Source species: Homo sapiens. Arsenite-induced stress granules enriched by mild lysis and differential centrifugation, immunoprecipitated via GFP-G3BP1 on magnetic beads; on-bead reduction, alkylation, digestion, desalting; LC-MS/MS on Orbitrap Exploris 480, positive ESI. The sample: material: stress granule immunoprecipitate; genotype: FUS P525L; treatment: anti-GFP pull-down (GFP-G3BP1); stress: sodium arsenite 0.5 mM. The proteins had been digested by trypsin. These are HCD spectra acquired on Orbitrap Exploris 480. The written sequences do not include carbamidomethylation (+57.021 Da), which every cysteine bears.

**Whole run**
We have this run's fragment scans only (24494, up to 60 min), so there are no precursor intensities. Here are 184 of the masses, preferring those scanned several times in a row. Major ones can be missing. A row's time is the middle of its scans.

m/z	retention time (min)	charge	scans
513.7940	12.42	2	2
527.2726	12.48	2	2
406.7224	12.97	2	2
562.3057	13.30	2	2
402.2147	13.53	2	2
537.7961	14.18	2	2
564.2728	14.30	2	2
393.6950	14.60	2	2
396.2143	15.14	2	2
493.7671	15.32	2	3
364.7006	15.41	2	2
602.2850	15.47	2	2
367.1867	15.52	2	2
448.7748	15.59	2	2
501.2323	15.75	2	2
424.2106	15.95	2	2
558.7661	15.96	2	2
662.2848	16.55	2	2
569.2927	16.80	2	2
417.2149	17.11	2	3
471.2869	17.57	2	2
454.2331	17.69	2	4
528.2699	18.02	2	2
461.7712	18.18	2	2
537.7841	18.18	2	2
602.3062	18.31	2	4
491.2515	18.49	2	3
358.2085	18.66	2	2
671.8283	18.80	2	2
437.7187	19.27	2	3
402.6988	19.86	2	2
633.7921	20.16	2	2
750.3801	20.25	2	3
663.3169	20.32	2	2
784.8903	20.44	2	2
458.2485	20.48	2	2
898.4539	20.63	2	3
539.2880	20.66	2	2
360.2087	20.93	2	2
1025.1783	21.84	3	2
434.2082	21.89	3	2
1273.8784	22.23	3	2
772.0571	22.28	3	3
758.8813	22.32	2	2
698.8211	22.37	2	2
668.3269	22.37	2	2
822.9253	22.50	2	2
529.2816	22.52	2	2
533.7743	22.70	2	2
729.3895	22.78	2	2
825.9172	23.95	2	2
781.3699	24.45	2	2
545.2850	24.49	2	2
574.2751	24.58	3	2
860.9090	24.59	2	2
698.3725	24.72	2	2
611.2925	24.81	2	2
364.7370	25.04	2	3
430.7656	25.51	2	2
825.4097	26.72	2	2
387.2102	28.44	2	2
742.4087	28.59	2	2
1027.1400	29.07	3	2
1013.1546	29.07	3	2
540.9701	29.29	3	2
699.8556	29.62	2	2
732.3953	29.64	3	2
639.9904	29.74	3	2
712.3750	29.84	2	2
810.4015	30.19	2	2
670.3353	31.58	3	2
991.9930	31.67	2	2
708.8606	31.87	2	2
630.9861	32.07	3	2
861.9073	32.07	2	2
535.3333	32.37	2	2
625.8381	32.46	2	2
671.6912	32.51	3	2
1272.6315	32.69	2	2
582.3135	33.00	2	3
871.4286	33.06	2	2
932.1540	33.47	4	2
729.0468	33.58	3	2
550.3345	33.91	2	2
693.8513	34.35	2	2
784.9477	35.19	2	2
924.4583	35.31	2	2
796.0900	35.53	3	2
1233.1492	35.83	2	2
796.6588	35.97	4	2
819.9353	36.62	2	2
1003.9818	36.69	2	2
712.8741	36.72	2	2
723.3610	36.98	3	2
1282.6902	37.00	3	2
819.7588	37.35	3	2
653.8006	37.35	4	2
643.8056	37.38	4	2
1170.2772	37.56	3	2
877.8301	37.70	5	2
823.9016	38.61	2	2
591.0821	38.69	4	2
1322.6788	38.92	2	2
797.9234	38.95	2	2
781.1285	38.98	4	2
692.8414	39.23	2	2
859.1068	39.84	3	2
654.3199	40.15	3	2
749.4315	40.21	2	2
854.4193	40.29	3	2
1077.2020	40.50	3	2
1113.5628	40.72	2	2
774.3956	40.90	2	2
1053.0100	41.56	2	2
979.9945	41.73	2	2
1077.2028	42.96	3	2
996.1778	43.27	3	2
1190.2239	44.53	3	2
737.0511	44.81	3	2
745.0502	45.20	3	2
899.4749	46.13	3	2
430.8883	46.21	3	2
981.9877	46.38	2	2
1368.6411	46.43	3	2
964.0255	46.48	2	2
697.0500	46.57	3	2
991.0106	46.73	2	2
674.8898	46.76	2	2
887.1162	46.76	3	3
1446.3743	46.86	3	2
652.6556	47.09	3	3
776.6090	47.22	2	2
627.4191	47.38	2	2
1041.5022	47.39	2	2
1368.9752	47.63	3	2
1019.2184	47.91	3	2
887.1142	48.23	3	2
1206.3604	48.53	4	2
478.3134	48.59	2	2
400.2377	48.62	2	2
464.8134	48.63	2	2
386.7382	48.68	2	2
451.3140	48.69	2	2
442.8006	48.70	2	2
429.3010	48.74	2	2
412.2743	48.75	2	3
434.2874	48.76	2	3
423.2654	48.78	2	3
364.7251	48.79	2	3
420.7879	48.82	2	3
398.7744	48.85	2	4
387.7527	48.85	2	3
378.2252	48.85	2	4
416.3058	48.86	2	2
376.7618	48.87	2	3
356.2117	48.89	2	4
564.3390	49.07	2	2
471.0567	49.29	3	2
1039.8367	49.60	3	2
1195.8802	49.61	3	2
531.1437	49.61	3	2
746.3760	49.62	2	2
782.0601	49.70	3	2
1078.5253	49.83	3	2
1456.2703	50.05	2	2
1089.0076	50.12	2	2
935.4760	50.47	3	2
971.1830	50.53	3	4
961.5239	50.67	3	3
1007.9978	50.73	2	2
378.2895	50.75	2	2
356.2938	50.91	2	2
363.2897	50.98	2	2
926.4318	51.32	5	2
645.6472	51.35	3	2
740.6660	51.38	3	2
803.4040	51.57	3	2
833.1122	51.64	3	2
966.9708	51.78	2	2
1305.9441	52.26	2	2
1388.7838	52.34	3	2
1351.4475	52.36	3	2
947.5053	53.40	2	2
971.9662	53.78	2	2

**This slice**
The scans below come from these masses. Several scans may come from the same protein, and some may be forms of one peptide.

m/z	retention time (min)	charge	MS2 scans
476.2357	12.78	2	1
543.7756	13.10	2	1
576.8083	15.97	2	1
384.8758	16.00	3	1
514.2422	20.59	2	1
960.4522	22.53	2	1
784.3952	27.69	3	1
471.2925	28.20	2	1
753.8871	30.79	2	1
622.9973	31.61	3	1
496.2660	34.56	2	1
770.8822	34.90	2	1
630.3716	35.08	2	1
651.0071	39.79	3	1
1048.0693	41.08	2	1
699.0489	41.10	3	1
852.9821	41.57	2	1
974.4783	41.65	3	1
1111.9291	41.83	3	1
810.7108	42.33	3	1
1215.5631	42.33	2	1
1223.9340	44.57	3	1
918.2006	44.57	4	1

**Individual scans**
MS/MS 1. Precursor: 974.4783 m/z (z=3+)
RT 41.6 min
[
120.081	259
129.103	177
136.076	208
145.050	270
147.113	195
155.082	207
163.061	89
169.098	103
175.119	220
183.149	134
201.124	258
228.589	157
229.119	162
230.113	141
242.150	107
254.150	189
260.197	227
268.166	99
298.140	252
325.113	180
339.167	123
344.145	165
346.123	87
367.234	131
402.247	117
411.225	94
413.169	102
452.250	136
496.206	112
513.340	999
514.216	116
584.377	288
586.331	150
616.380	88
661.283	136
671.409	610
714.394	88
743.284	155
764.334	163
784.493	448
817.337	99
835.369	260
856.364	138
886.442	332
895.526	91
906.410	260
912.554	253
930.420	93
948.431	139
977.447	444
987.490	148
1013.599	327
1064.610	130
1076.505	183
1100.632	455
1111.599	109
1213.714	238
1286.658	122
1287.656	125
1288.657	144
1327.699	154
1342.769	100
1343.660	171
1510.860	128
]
Sequence: DLDSTFSSLGASDDPAELSTQLSAPGVLK (near certain)
Source protein: Ras-associating and dilute domain-containing protein (RADIL, Q96JH8)
Fragment ions: 147.11 is y1; 260.20 is y2; 513.34 is y5; 584.38 is y6; 671.41 is y7; 784.49 is y8; 912.55 is y9; 1013.60 is y10; 1100.63 is y11; 1213.71 is y12; 1342.77 is y13; 1510.86 is y15; 229.12 is b2; 344.15 is b3; 129.10 is y1-H2O; 895.53 is y9-NH3; 413.17 is b4-H2O; 514.22 is b5-H2O; 661.28 is b6-H2O; 948.43 is b9-H2O; 201.12 is a2; 155.08 is int. PG; 169.10 is int. PA; 230.11 is int. TQ; 242.15 is int. QL; 254.15 is int. PGV; 298.14 is int. PAE; 367.23 is int. PGVL; 411.23 is int. PAEL; 120.08 is Imm-F

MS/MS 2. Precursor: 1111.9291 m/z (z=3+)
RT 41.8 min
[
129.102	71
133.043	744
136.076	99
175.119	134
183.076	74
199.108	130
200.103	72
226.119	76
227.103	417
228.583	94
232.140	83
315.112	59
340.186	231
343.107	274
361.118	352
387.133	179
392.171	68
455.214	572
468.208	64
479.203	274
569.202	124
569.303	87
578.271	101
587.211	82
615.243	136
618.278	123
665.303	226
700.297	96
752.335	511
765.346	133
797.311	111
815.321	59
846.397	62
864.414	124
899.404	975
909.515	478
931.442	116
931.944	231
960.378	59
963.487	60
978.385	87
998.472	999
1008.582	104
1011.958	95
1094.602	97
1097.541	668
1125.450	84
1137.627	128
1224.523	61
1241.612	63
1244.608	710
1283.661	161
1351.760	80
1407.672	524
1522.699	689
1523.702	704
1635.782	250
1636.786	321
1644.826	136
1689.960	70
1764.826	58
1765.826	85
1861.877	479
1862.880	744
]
Sequence: GPSPEPPPSPLQVPTYPQLTLEVPQAPEVLR (very likely)
Source protein: Nck-associated protein 5-like (NCKAP5L, Q9HCH0)
Fragment ions: 175.12 is y1; 909.52 is y8; 1008.58 is y9; 1137.63 is y10; 1351.76 is y12; 1689.96 is y15; 468.21 is b5; 846.40 is b9; 1283.66 is b13; 1644.83 is b16; 136.08 is Imm-Y
Probably co-isolated: EACPELDYFVVFSSVSCGR (2+, m/z 1111.50): 232.14 is y2; 361.12 is b3; 392.17 is y3; 479.20 is y4; 578.27 is y5; 587.21 is b5; 665.30 is y6; 700.30 is b6; 752.34 is y7; 815.32 is b7; 899.40 is y8; 978.39 is b8; 998.47 is y9; 1097.54 is y10; 1125.45 is b9; 1224.52 is b10; 1244.61 is y11; 1407.67 is y12; 1522.70 is y13; 1635.78 is y14; 1764.83 is y15; 1861.88 is y16

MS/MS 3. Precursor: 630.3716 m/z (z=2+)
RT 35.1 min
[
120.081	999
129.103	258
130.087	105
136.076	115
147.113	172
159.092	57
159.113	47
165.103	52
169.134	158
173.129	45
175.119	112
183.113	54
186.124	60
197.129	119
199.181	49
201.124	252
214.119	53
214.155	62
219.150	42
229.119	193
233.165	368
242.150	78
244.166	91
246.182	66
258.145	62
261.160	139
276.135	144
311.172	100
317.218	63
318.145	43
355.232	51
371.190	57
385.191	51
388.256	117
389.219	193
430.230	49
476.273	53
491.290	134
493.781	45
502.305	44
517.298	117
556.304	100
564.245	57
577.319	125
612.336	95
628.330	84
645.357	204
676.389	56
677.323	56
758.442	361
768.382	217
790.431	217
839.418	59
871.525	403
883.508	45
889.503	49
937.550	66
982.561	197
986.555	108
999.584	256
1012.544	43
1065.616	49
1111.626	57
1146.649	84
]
Sequence: IIQFIQEQLK (near certain)
Source protein: von Willebrand factor A domain-containing protein 3B (VWA3B, Q502W6)
Fragment ions: 147.11 is y1; 388.26 is y3; 517.30 is y4; 645.36 is y5; 758.44 is y6; 1146.65 is y9; 355.23 is b3; 502.31 is b4; 129.10 is y1-H2O; 130.09 is y1-NH3; 628.33 is y5-NH3; 199.18 is a2; 371.19 is int. IQE; 389.22 is int. IQF; 120.08 is Imm-F

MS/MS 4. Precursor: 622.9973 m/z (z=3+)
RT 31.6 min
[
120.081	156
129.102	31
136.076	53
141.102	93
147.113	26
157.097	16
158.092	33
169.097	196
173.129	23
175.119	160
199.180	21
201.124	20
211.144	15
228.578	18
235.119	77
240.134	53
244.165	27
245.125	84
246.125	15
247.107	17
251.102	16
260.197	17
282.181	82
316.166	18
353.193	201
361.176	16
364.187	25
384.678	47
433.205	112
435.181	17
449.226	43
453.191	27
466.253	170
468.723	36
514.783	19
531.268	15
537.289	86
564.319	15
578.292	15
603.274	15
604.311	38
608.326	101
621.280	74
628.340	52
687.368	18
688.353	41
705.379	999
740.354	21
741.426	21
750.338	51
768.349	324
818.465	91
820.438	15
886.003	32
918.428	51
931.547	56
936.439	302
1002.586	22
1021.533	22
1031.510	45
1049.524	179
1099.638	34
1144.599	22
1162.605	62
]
Sequence: HPSMPAFPALLPAAPGHR (near certain)
Source protein: Nck-associated protein 5-like (NCKAP5L, Q9HCH0)
Fragment ions: 175.12 is y1; 466.25 is y4; 537.29 is y5; 608.33 is y6; 705.38 is y7; 353.19 is y7++; 818.47 is y8; 931.55 is y9; 1002.59 is y10; 1099.64 is y11; 235.12 is b2; 453.19 is b4; 621.28 is b6; 768.35 is b7; 384.68 is b7++; 433.21 is b8++; 936.44 is b9; 468.72 is b9++; 1049.52 is b10; 1162.61 is b11; 158.09 is y1-NH3; 449.23 is y4-NH3; 688.35 is y7-NH3; 435.18 is b4-H2O; 603.27 is b6-H2O; 750.34 is b7-H2O; 918.43 is b9-H2O; 1031.51 is b10-H2O; 1144.60 is b11-H2O; 740.35 is a7; 1021.53 is a10; 141.10 is int. PA-CO; 169.10 is int. PA; 211.14 is int. LP; 240.13 is int. PAA; 282.18 is int. PAL; 316.17 is int. PAF; 531.27 is int. PAAPGH; 120.08 is Imm-F

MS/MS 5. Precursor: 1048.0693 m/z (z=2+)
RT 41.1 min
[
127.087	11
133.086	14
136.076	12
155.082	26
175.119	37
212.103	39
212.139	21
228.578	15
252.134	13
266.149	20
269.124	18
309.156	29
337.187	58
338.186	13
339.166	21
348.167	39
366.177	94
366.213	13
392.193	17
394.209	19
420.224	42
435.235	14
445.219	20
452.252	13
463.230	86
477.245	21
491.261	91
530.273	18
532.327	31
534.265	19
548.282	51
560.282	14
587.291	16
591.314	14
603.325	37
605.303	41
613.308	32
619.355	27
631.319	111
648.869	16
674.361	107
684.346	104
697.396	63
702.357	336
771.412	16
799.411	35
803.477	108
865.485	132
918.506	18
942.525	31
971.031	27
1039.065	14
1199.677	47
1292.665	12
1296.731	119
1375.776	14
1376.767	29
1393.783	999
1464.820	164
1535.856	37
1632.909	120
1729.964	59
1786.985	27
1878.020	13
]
Sequence: PGGPGPPAAPPPALDALSPFLR (near certain)
Source protein: Nck-associated protein 5-like (NCKAP5L, Q9HCH0)
Fragment ions: 175.12 is y1; 532.33 is y4; 619.36 is y5; 803.48 is y7; 918.51 is y8; 1199.68 is y11; 1296.73 is y12; 648.87 is y12++; 1393.78 is y13; 697.40 is y13++; 1464.82 is y14; 1535.86 is y15; 1632.91 is y16; 1729.96 is y17; 865.49 is y17++; 1786.99 is y18; 942.53 is y19++; 971.03 is y20++; 155.08 is b2; 212.10 is b3; 309.16 is b4; 366.18 is b5; 463.23 is b6; 560.28 is b7; 631.32 is b8; 702.36 is b9; 799.41 is b10; 1292.67 is b15; 1375.78 is y13-H2O; 1376.77 is y13-NH3; 348.17 is b5-H2O; 445.22 is b6-H2O; 613.31 is b8-H2O; 684.35 is b9-H2O; 127.09 is a2; 435.24 is a6; 603.33 is a8; 674.36 is a9; 771.41 is a10; 1039.07 is precursor-H2O++; 252.13 is int. PGP; 266.15 is int. PPA; 269.12 is int. GGPG; 337.19 is int. PPAA; 420.22 is int. PGPPA; 491.26 is int. PGPPAA; 591.31 is int. PPPALD

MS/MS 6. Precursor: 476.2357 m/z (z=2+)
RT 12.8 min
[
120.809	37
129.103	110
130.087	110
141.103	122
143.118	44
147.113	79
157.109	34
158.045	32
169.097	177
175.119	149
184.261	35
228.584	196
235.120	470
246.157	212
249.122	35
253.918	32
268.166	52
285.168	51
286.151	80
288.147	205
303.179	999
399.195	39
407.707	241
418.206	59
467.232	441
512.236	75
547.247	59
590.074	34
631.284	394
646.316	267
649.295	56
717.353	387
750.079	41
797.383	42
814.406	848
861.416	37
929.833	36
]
Sequence: HPAVEDQR (near certain)
Source protein: E3 ubiquitin-protein ligase DZIP3 (DZIP3, Q86Y13)
Fragment ions: 175.12 is y1; 303.18 is y2; 418.21 is y3; 547.25 is y4; 646.32 is y5; 717.35 is y6; 814.41 is y7; 407.71 is y7++; 235.12 is b2; 649.30 is b6; 157.11 is y1-H2O; 285.17 is y2-H2O; 286.15 is y2-NH3; 797.38 is y7-NH3; 399.20 is y7-NH3++; 288.15 is b3-H2O; 631.28 is b6-H2O; 467.23 is precursor-H2O++; 141.10 is int. PA-CO; 169.10 is int. PA; 268.17 is int. PAV; 512.24 is int. PAVED

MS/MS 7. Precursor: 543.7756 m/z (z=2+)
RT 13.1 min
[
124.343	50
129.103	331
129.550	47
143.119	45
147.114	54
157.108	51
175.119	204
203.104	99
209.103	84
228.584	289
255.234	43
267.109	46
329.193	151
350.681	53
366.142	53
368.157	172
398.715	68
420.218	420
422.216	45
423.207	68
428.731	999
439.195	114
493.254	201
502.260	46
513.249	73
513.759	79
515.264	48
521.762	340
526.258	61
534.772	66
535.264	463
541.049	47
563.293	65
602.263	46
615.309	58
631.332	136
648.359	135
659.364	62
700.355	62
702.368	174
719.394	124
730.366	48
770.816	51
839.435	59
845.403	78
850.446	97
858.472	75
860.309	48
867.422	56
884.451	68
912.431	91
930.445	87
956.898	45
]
Sequence: TEHAYRPGR (near certain)
Source protein: Epidermal growth factor-like protein 7 (EGFL7, Q9UHF1)
Fragment ions: 175.12 is y1; 329.19 is y3; 648.36 is y5; 719.39 is y6; 428.73 is y7++; 493.25 is y8++; 368.16 is b3; 439.20 is b4; 602.26 is b5; 912.43 is b8; 157.11 is y1-H2O; 631.33 is y5-NH3; 702.37 is y6-NH3; 839.44 is y7-NH3; 420.22 is y7-NH3++; 203.10 is a2; 534.77 is precursor-H2O++; 535.26 is precursor-NH3++; 209.10 is int. HA; 267.11 is int. EH

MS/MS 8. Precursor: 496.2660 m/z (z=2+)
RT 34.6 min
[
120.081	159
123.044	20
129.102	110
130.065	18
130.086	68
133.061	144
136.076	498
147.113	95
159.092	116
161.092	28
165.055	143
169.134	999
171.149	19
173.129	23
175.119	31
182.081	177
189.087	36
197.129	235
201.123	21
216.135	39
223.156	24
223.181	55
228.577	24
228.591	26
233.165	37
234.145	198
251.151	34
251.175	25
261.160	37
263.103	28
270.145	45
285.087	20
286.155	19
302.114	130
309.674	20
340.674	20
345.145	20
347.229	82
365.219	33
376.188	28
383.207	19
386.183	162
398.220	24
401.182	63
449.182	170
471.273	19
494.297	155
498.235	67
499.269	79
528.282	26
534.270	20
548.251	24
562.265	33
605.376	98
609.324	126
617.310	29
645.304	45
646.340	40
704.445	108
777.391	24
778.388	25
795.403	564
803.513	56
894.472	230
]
Sequence: PVWDFLSK (near certain)
Source protein: Probable E3 ubiquitin-protein ligase DTX3 (DTX3, Q8N9I9)
Fragment ions: 147.11 is y1; 234.15 is y2; 347.23 is y3; 494.30 is y4; 609.32 is y5; 795.40 is y6; 894.47 is y7; 197.13 is b2; 383.21 is b3; 498.24 is b4; 645.30 is b5; 129.10 is y1-H2O; 130.09 is y1-NH3; 216.14 is y2-H2O; 777.39 is y6-H2O; 169.13 is a2; 617.31 is a5; 173.13 is int. LS-CO; 201.12 is int. LS; 233.17 is int. FL-CO; 261.16 is int. FL; 263.10 is int. DF; 286.16 is int. VW; 302.11 is int. WD; 376.19 is int. DFL; 401.18 is int. VWD; 449.18 is int. WDF; 548.25 is int. VWDF; 562.27 is int. WDFL; 120.08 is Imm-F; 159.09 is Imm-W

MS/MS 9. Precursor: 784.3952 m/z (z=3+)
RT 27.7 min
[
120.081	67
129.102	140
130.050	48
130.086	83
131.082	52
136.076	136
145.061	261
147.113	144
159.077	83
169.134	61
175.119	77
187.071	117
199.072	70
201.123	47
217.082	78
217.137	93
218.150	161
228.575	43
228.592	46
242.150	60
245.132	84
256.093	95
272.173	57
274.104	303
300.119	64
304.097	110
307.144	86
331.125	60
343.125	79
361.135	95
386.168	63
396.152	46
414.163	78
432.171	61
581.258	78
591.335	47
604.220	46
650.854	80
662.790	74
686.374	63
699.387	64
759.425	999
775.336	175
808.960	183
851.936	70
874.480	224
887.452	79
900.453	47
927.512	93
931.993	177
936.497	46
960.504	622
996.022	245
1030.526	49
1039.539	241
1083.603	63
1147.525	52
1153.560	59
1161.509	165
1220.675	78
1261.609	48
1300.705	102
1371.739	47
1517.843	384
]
Sequence: SGESAGDMVPSIHRPLEQLEAK (near certain)
Source protein: Nck-associated protein 5-like (NCKAP5L, Q9HCH0)
Fragment ions: 147.11 is y1; 218.15 is y2; 927.51 is y8; 1220.68 is y10; 1517.84 is y13; 759.43 is y13++; 808.96 is y14++; 874.48 is y15++; 931.99 is y16++; 960.50 is y17++; 996.02 is y18++; 1039.54 is y19++; 145.06 is b2; 274.10 is b3; 361.14 is b4; 432.17 is b5; 604.22 is b7; 129.10 is y1-H2O; 130.09 is y1-NH3; 201.12 is y2-NH3; 1030.53 is y19-H2O++; 256.09 is b3-H2O; 343.13 is b4-H2O; 414.16 is b5-H2O; 131.08 is int. SA-CO; 159.08 is int. SA; 187.07 is int. GE; 199.07 is int. ES-H2O; 217.08 is int. ES; 242.15 is int. QL; 304.10 is int. GDM; 331.13 is int. SAGD; 591.34 is int. PSIHR

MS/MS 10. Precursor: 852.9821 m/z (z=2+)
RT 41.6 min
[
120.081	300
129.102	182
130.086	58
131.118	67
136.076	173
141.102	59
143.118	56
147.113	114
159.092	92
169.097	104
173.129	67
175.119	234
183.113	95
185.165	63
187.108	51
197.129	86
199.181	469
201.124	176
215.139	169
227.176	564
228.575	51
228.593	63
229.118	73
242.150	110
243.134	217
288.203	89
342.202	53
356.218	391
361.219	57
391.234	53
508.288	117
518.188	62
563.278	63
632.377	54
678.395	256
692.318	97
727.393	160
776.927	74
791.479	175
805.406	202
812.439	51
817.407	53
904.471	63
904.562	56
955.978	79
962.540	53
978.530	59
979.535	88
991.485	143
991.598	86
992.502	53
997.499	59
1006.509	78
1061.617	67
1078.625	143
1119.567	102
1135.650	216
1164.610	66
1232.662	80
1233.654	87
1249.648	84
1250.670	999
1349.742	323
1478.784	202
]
Sequence: ILEVN[Deamidated]GSSLLGLGYLR (near certain)
Source protein: Ras-associating and dilute domain-containing protein (RADIL, Q96JH8)
Fragment ions: 175.12 is y1; 288.20 is y2; 508.29 is y4; 678.40 is y6; 791.48 is y7; 904.56 is y8; 991.60 is y9; 1078.63 is y10; 1135.65 is y11; 1250.67 is y12; 1349.74 is y13; 1478.78 is y14; 227.18 is b2; 356.22 is b3; 1232.66 is y12-H2O; 1233.65 is y12-NH3; 199.18 is a2; 173.13 is int. SL-CO; 183.11 is int. SL-H2O; 201.12 is int. SL; 215.14 is int. LE-CO; 229.12 is int. EV; 243.13 is int. LE; 342.20 is int. LEV; 136.08 is Imm-Y

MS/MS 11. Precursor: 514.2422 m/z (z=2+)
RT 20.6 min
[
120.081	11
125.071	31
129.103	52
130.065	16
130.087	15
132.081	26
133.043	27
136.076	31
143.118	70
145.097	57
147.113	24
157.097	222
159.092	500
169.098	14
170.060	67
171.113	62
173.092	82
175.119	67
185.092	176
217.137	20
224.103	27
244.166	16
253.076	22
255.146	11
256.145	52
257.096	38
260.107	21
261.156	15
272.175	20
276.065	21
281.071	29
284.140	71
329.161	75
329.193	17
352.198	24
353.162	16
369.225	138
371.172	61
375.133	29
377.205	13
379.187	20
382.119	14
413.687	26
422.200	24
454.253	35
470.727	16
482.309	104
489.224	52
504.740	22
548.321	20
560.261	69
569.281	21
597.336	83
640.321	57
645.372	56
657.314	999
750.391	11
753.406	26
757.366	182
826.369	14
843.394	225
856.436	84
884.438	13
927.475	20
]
Sequence: SPWPACGPR (near certain)
Source protein: Nck-associated protein 5-like (NCKAP5L, Q9HCH0)
Fragment ions: 175.12 is y1; 272.18 is y2; 329.19 is y3; 489.22 is y4; 560.26 is y5; 657.31 is y6; 329.16 is y6++; 843.39 is y7; 422.20 is y7++; 470.73 is y8++; 185.09 is b2; 371.17 is b3; 255.15 is y2-NH3; 826.37 is y7-NH3; 413.69 is y7-NH3++; 353.16 is b3-H2O; 157.10 is a2; 169.10 is int. PA; 256.15 is int. PW-CO; 284.14 is int. PW; 133.04 is Imm-C(cam); 159.09 is Imm-W

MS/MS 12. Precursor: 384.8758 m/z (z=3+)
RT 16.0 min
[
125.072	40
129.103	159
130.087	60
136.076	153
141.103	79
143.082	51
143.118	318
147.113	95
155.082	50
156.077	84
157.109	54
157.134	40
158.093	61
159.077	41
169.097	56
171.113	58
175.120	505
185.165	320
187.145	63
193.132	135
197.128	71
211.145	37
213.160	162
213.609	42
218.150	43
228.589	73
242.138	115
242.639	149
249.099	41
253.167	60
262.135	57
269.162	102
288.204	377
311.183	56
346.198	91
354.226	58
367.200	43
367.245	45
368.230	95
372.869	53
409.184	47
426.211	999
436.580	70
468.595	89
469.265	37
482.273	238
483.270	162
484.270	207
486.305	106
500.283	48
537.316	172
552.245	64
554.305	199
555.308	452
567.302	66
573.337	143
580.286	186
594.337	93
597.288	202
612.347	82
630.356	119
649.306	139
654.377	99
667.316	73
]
Sequence: RPGDPGSTPLR (near certain)
Source protein: Nck-associated protein 5-like (NCKAP5L, Q9HCH0)
Fragment ions: 175.12 is y1; 288.20 is y2; 193.13 is y3++; 486.31 is y4; 573.34 is y5; 630.36 is y6; 311.18 is b3; 426.21 is b4; 213.61 is b4++; 262.14 is b5++; 580.29 is b6; 667.32 is b7; 157.11 is y1-H2O; 158.09 is y1-NH3; 367.25 is y3-H2O; 368.23 is y3-NH3; 612.35 is y6-H2O; 409.18 is b4-NH3; 649.31 is b7-H2O

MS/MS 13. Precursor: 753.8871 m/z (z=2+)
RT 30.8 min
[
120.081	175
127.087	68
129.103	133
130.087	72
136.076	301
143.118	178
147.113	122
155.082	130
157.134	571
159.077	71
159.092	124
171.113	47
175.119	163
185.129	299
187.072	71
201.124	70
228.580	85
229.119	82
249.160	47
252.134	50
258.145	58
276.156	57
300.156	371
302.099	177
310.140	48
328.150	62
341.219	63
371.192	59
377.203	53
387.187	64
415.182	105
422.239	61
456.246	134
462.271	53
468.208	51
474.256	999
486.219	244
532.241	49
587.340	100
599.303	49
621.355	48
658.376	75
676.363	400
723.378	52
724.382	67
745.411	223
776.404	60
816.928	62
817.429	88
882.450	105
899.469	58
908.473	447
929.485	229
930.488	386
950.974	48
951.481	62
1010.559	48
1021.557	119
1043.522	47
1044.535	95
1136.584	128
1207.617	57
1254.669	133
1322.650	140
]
Sequence: ALDADIYSAIPTEK (near certain)
Source protein: RNA ligase 1 (RLIG1, Q8N999)
Fragment ions: 147.11 is y1; 276.16 is y2; 377.20 is y3; 474.26 is y4; 587.34 is y5; 658.38 is y6; 745.41 is y7; 908.47 is y8; 1021.56 is y9; 1136.58 is y10; 1207.62 is y11; 1322.65 is y12; 185.13 is b2; 300.16 is b3; 371.19 is b4; 486.22 is b5; 599.30 is b6; 129.10 is y1-H2O; 130.09 is y1-NH3; 258.15 is y2-H2O; 456.25 is y4-H2O; 468.21 is b5-H2O; 157.13 is a2; 159.08 is int. SA; 187.07 is int. DA; 201.12 is int. LD-CO; 229.12 is int. LD; 302.10 is int. DAD; 310.14 is int. PTE-H2O; 328.15 is int. PTE; 415.18 is int. LDAD; 136.08 is Imm-Y

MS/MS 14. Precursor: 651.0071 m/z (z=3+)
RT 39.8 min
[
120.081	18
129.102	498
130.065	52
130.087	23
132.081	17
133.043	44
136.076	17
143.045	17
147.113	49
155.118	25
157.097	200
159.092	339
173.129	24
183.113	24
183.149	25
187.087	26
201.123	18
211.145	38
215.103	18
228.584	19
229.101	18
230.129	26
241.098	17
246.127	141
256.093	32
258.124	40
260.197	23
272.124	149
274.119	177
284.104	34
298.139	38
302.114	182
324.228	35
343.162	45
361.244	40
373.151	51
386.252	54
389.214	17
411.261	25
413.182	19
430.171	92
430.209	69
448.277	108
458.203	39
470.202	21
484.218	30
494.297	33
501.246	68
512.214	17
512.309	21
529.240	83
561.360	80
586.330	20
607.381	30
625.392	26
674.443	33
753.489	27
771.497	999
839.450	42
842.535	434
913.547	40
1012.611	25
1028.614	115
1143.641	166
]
Sequence: CLDEVANHVVQALLNQK (very likely)
Source protein: Nck-associated protein 5-like (NCKAP5L, Q9HCH0)
Fragment ions: 147.11 is y1; 389.21 is y3; 913.55 is y8; 1012.61 is y9; 839.45 is y15++; 274.12 is b2; 470.20 is b8++; 129.10 is y1-H2O; 130.09 is y1-NH3; 133.04 is a1; 246.13 is a2
Probably co-isolated: GVDWAPLLSTLK (2+, m/z 650.37): 157.10 is b2; 260.20 is y2; 272.12 is b3; 361.24 is y3; 448.28 is y4; 458.20 is b4; 529.24 is b5; 561.36 is y5; 674.44 is y6; 771.50 is y7; 842.54 is y8; 1028.61 is y9; 1143.64 is y10

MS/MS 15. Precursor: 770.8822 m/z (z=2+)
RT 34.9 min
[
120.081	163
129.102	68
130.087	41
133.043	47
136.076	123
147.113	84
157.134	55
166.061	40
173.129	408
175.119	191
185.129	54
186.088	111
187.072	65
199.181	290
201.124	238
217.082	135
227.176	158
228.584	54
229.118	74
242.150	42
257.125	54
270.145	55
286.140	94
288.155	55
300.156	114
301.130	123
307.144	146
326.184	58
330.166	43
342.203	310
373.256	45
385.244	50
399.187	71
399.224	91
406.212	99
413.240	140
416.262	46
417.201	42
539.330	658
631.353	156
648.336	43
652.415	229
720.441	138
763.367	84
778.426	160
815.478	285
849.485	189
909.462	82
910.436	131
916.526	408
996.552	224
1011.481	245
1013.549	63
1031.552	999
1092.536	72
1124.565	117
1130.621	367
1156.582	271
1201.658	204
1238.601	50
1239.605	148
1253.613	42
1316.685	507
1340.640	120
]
Sequence: SLSELTFDEIVCK (near certain)
Source protein: E3 ubiquitin-protein ligase DZIP3 (DZIP3, Q86Y13)
Fragment ions: 147.11 is y1; 307.14 is y2; 406.21 is y3; 648.34 is y5; 763.37 is y6; 910.44 is y7; 1011.48 is y8; 1124.57 is y9; 1253.61 is y10; 1340.64 is y11; 201.12 is b2; 288.16 is b3; 417.20 is b4; 129.10 is y1-H2O; 130.09 is y1-NH3; 270.15 is b3-H2O; 399.19 is b4-H2O; 173.13 is a2; 330.17 is int. LSE; 342.20 is int. EIV; 120.08 is Imm-F; 133.04 is Imm-C(cam)
Probably co-isolated: EAGQCFESFLVVR (2+, m/z 771.37): 175.12 is y1; 373.26 is y3; 720.44 is y6; 849.49 is y7; 996.55 is y8; 1156.58 is y9

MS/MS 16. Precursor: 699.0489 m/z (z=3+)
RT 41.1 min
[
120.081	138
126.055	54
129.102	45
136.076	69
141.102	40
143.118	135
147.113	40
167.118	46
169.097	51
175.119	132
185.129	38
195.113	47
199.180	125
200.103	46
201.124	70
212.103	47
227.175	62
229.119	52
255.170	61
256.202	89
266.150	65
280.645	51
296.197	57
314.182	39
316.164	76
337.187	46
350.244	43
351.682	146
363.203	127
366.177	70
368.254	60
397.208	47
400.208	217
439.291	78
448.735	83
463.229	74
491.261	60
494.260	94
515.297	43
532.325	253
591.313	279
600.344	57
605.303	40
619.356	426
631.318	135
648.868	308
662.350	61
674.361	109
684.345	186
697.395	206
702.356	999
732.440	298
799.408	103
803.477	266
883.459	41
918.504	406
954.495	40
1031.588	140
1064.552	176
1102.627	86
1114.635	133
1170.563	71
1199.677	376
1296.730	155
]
The same neutral mass as scan 5, in a different charge state and at about the same time. The peaks in common include scan 5's y4, y5, y7, y8, y11, y12, y12++ and y13++.
Sequence: PGGPGPPAAPPPALDALSPFLR (near certain)
Source protein: Nck-associated protein 5-like (NCKAP5L, Q9HCH0)
Fragment ions: 175.12 is y1; 532.33 is y4; 619.36 is y5; 732.44 is y6; 803.48 is y7; 918.50 is y8; 1031.59 is y9; 1102.63 is y10; 1199.68 is y11; 600.34 is y11++; 1296.73 is y12; 648.87 is y12++; 697.40 is y13++; 212.10 is b3; 366.18 is b5; 463.23 is b6; 631.32 is b8; 702.36 is b9; 799.41 is b10; 1064.55 is b13; 515.30 is y4-NH3; 684.35 is b9-H2O; 674.36 is a9; 141.10 is int. PA-CO; 167.12 is int. PP-CO; 169.10 is int. PA; 185.13 is int. AL; 195.11 is int. PP; 201.12 is int. LS; 229.12 is int. LD; 266.15 is int. PPA; 337.19 is int. PPAA; 363.20 is int. APPP; 397.21 is int. PALD; 491.26 is int. PGPPAA; 494.26 is int. PPALD; 591.31 is int. PPPALD; 120.08 is Imm-F

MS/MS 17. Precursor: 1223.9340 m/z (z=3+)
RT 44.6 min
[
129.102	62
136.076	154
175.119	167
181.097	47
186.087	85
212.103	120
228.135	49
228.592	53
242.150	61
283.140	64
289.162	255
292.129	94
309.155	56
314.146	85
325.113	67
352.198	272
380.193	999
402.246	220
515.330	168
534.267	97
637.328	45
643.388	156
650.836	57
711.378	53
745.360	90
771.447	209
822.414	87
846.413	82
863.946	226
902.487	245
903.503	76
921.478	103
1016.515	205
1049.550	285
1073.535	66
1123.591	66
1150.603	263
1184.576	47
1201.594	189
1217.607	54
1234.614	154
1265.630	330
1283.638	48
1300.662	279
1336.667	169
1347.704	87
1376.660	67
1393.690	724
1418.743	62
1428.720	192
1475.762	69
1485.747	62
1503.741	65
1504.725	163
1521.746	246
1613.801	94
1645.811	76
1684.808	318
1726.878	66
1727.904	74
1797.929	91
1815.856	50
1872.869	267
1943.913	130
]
Sequence: PGGPAPGPNTGLGQVQGQLAGMYQGADTFMQQLLNR (near certain)
Source protein: Nck-associated protein 5-like (NCKAP5L, Q9HCH0)
Fragment ions: 175.12 is y1; 289.16 is y2; 402.25 is y3; 515.33 is y4; 643.39 is y5; 771.45 is y6; 902.49 is y7; 1049.55 is y8; 1150.60 is y9; 1265.63 is y10; 1336.67 is y11; 1393.69 is y12; 1521.75 is y13; 1684.81 is y14; 1815.86 is y15; 1872.87 is y16; 1943.91 is y17; 1645.81 is y31++; 212.10 is b3; 309.16 is b4; 380.19 is b5; 534.27 is b7; 745.36 is b9; 846.41 is b10; 1016.52 is b12; 1073.54 is b13; 1201.59 is b14; 1300.66 is b15; 1428.72 is b16; 1485.75 is b17; 1613.80 is b18; 1726.88 is b19; 1797.93 is b20; 1376.66 is y12-NH3; 1503.74 is y13-H2O; 1504.73 is y13-NH3; 1184.58 is b14-NH3; 1283.64 is b15-NH3; 352.20 is a5; 186.09 is int. GQ; 228.14 is int. QV; 242.15 is int. QL; 283.14 is int. GGPA; 292.13 is int. YQ; 314.15 is int. QGQ; 136.08 is Imm-Y

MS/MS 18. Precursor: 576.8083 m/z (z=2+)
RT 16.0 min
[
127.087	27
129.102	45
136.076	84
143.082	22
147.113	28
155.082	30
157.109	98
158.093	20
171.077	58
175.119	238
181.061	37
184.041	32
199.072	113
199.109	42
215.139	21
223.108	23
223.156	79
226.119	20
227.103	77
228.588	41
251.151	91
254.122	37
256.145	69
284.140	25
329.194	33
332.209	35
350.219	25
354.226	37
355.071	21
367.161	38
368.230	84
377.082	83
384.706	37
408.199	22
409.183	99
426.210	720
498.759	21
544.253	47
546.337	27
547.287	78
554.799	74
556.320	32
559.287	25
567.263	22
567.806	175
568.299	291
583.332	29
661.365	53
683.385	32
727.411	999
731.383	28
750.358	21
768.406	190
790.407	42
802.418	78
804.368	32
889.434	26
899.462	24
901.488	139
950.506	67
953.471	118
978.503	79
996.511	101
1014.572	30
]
Sequence: RPGDPGSTPLR (very likely)
Source protein: Nck-associated protein 5-like (NCKAP5L, Q9HCH0)
Fragment ions: 175.12 is y1; 727.41 is y7; 899.46 is y9; 996.51 is y10; 498.76 is y10++; 426.21 is b4; 978.50 is b10; 157.11 is y1-H2O; 158.09 is y1-NH3; 368.23 is y3-NH3; 408.20 is b4-H2O; 409.18 is b4-NH3; 750.36 is b8-H2O; 950.51 is a10; 567.81 is precursor-H2O++; 568.30 is precursor-NH3++; 127.09 is int. PG-CO; 155.08 is int. PG; 199.11 is int. TP; 367.16 is int. PGDP

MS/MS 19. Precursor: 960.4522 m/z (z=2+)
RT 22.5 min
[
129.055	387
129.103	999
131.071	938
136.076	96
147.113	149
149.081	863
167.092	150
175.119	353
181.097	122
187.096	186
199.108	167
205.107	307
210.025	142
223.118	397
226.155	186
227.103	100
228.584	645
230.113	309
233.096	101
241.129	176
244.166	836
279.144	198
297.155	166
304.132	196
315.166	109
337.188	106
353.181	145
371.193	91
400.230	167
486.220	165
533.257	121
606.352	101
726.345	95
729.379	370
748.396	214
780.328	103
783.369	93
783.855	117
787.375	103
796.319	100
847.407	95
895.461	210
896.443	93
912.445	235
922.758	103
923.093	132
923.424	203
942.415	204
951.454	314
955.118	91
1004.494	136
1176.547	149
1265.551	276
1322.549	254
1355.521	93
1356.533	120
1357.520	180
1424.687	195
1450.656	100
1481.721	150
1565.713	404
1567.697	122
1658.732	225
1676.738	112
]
Sequence: EPKPEYGDFQPVSSDPK (near certain)
Source protein: Nck-associated protein 5-like (NCKAP5L, Q9HCH0)
Fragment ions: 147.11 is y1; 244.17 is y2; 533.26 is y5; 729.38 is y7; 1176.55 is y11; 1565.71 is y14; 847.41 is y15++; 227.10 is b2; 1676.74 is b15; 129.10 is y1-H2O; 226.16 is y2-H2O; 1450.66 is y13-H2O; 337.19 is b3-H2O; 726.35 is b6-H2O; 1658.73 is b15-H2O; 199.11 is a2; 951.45 is precursor-H2O++; 371.19 is int. PVSS; 486.22 is int. PVSSD; 136.08 is Imm-Y

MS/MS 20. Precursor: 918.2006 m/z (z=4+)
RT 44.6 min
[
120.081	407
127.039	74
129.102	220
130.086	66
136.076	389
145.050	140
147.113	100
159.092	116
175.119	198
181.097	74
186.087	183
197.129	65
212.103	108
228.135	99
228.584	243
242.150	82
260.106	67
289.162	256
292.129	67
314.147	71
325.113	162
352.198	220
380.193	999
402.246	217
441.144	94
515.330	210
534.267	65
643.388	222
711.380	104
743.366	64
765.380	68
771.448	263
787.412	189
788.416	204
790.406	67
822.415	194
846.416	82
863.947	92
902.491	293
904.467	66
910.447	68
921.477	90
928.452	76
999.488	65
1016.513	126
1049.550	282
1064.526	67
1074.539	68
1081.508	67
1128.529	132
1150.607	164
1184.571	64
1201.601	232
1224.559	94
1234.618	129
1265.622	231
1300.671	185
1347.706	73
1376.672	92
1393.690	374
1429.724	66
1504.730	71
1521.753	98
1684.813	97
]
Same neutral mass as scan 17, at another charge and at about the same time. Recurring here: that scan's y6, y7, y8, y9, y10, y12, y13 and y14.
Sequence: PGGPAPGPNTGLGQVQGQLAGMYQGADTFMQQLLNR (near certain)
Source protein: Nck-associated protein 5-like (NCKAP5L, Q9HCH0)
Fragment ions: 175.12 is y1; 289.16 is y2; 402.25 is y3; 515.33 is y4; 643.39 is y5; 771.45 is y6; 902.49 is y7; 1049.55 is y8; 1150.61 is y9; 1265.62 is y10; 1393.69 is y12; 1521.75 is y13; 1684.81 is y14; 212.10 is b3; 380.19 is b5; 534.27 is b7; 846.42 is b10; 1016.51 is b12; 1201.60 is b14; 1300.67 is b15; 1376.67 is y12-NH3; 1504.73 is y13-NH3; 999.49 is b12-NH3; 1184.57 is b14-NH3; 352.20 is a5; 186.09 is int. GQ; 228.14 is int. QV; 242.15 is int. QL; 260.11 is int. MQ; 292.13 is int. YQ; 314.15 is int. QGQ; 120.08 is Imm-F; 136.08 is Imm-Y

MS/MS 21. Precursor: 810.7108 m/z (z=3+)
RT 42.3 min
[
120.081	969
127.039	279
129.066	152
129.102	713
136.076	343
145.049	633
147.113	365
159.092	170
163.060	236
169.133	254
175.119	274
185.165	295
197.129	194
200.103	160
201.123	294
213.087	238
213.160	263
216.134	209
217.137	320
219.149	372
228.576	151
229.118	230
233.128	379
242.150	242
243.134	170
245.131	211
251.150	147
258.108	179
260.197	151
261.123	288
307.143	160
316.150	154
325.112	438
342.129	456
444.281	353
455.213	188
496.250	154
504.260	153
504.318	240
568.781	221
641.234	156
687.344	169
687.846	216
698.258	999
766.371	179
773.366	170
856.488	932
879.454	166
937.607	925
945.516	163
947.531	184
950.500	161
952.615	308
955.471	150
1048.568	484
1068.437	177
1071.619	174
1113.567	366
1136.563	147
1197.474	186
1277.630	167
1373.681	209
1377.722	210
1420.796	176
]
Sequence: IDSLSEQISFLEEQLGSCSCK (very likely)
Source protein: Epidermal growth factor-like protein 7 (EGFL7, Q9UHF1)
Fragment ions: 147.11 is y1; 307.14 is y2; 641.23 is y5; 698.26 is y6; 1068.44 is y9; 229.12 is b2; 316.15 is b3; 773.37 is b7; 129.10 is y1-H2O; 955.47 is b9-H2O; 201.12 is a2; 120.08 is Imm-F
Probably co-isolated: KLHEEEIQELQAQIQEQHVQIDVDVSKPDLTAALR (5+, m/z 811.03): 175.12 is y1; 766.37 is b6; 856.49 is y8; 879.45 is b7; 1071.62 is y10; 1136.56 is b9

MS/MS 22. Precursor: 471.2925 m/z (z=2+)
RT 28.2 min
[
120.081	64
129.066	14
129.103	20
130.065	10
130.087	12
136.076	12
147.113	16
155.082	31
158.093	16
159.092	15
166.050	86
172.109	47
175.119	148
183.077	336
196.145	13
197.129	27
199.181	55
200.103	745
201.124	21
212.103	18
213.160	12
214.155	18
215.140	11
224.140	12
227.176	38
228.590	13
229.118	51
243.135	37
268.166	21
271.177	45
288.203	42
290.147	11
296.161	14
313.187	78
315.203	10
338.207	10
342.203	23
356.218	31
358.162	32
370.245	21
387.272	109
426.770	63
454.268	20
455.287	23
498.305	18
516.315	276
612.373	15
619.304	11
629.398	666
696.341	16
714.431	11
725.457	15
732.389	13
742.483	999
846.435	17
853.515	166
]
Sequence: AQILEVLR (near certain)
Source protein: Nck-associated protein 5-like (NCKAP5L, Q9HCH0)
Fragment ions: 175.12 is y1; 288.20 is y2; 387.27 is y3; 516.32 is y4; 629.40 is y5; 315.20 is y5++; 742.48 is y6; 200.10 is b2; 313.19 is b3; 158.09 is y1-NH3; 271.18 is y2-NH3; 370.25 is y3-NH3; 498.31 is y4-H2O; 612.37 is y5-NH3; 725.46 is y6-NH3; 853.52 is y7-NH3; 426.77 is y7-H2O++; 183.08 is b2-NH3; 296.16 is b3-NH3; 172.11 is a2; 199.18 is int. IL-CO; 201.12 is int. EV-CO; 213.16 is int. VL; 215.14 is int. LE-CO; 227.18 is int. IL; 229.12 is int. EV; 243.14 is int. LE; 338.21 is int. ILE-H2O; 342.20 is int. LEV; 356.22 is int. ILE; 455.29 is int. ILEV

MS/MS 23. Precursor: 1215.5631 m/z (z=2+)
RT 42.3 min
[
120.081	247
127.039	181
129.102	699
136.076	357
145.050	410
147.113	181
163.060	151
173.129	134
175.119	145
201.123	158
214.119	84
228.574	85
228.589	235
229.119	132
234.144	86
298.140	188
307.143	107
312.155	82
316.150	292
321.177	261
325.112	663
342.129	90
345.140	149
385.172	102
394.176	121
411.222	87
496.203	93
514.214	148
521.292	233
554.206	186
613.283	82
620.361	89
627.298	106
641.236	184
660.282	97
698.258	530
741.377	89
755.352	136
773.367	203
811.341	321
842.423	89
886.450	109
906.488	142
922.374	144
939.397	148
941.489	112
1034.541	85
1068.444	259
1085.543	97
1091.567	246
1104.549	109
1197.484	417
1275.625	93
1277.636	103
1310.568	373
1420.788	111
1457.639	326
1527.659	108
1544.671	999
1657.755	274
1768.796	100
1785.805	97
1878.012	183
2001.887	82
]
Same neutral mass as scan 21, at another charge and at about the same time. Shared peaks include that scan's b2, b3, b7, y1, y2, y5, y6 and y9.
Sequence: IDSLSEQISFLEEQLGSCSCK (near certain)
Source protein: Epidermal growth factor-like protein 7 (EGFL7, Q9UHF1)
Fragment ions: 147.11 is y1; 307.14 is y2; 394.18 is y3; 554.21 is y4; 641.24 is y5; 698.26 is y6; 811.34 is y7; 939.40 is y8; 1068.44 is y9; 1197.48 is y10; 1310.57 is y11; 1457.64 is y12; 1544.67 is y13; 1657.76 is y14; 1785.81 is y15; 2001.89 is y17; 229.12 is b2; 316.15 is b3; 773.37 is b7; 886.45 is b8; 129.10 is y1-H2O; 922.37 is y8-NH3; 1768.80 is y15-NH3; 298.14 is b3-H2O; 411.22 is b4-H2O; 627.30 is b6-H2O; 755.35 is b7-H2O; 201.12 is a2; 345.14 is int. SEQ; 120.08 is Imm-F

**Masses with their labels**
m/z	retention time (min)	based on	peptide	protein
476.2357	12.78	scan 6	HPAVEDQR	DZIP3
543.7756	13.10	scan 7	TEHAYRPGR	EGFL7
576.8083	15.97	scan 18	RPGDPGSTPLR	NCKAP5L
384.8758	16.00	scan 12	RPGDPGSTPLR	NCKAP5L
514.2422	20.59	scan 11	SPWPACGPR	NCKAP5L
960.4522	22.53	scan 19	EPKPEYGDFQPVSSDPK	NCKAP5L
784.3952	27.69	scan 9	SGESAGDMVPSIHRPLEQLEAK	NCKAP5L
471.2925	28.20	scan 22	AQILEVLR	NCKAP5L
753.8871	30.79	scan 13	ALDADIYSAIPTEK	RLIG1
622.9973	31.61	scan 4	HPSMPAFPALLPAAPGHR	NCKAP5L
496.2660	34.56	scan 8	PVWDFLSK	DTX3
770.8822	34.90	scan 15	SLSELTFDEIVCK	DZIP3
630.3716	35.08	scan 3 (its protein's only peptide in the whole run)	IIQFIQEQLK	VWA3B (rests on one peptide)
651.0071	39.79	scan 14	CLDEVANHVVQALLNQK	NCKAP5L
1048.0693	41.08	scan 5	PGGPGPPAAPPPALDALSPFLR	NCKAP5L
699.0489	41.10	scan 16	PGGPGPPAAPPPALDALSPFLR	NCKAP5L
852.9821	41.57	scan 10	ILEVN[Deamidated]GSSLLGLGYLR	RADIL
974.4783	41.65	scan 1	DLDSTFSSLGASDDPAELSTQLSAPGVLK	RADIL
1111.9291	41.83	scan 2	GPSPEPPPSPLQVPTYPQLTLEVPQAPEVLR	NCKAP5L
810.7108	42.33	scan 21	IDSLSEQISFLEEQLGSCSCK	EGFL7
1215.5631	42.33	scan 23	IDSLSEQISFLEEQLGSCSCK	EGFL7
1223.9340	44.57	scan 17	PGGPAPGPNTGLGQVQGQLAGMYQGADTFMQQLLNR	NCKAP5L
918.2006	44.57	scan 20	PGGPAPGPNTGLGQVQGQLAGMYQGADTFMQQLLNR	NCKAP5L

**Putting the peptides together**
- Scans 1 and 10: 2 peptides of Ras-associating and dilute domain-containing protein (RADIL, Q96JH8). These scans cover residues 38-66 and 1026-1041 of its 1075 residues.
- Scans 2, 4, 5, 9, 11, 12, 14, 16, 17, 18, 19, 20 and 22: 10 peptides of Nck-associated protein 5-like (NCKAP5L, Q9HCH0). These scans cover residues 61-77, 164-185, 188-195, 569-599, 652-662, 701-722, 997-1032, 1045-1070 and 1192-1209 of its 1334 residues.
- Scans 6 and 15: 2 peptides of E3 ubiquitin-protein ligase DZIP3 (DZIP3, Q86Y13). These scans cover residues 12-19 and 1067-1079 of its 1208 residues.
- Scans 7, 21 and 23: 2 peptides of Epidermal growth factor-like protein 7 (EGFL7, Q9UHF1). These scans cover residues 20-28 and 250-270 of its 273 residues.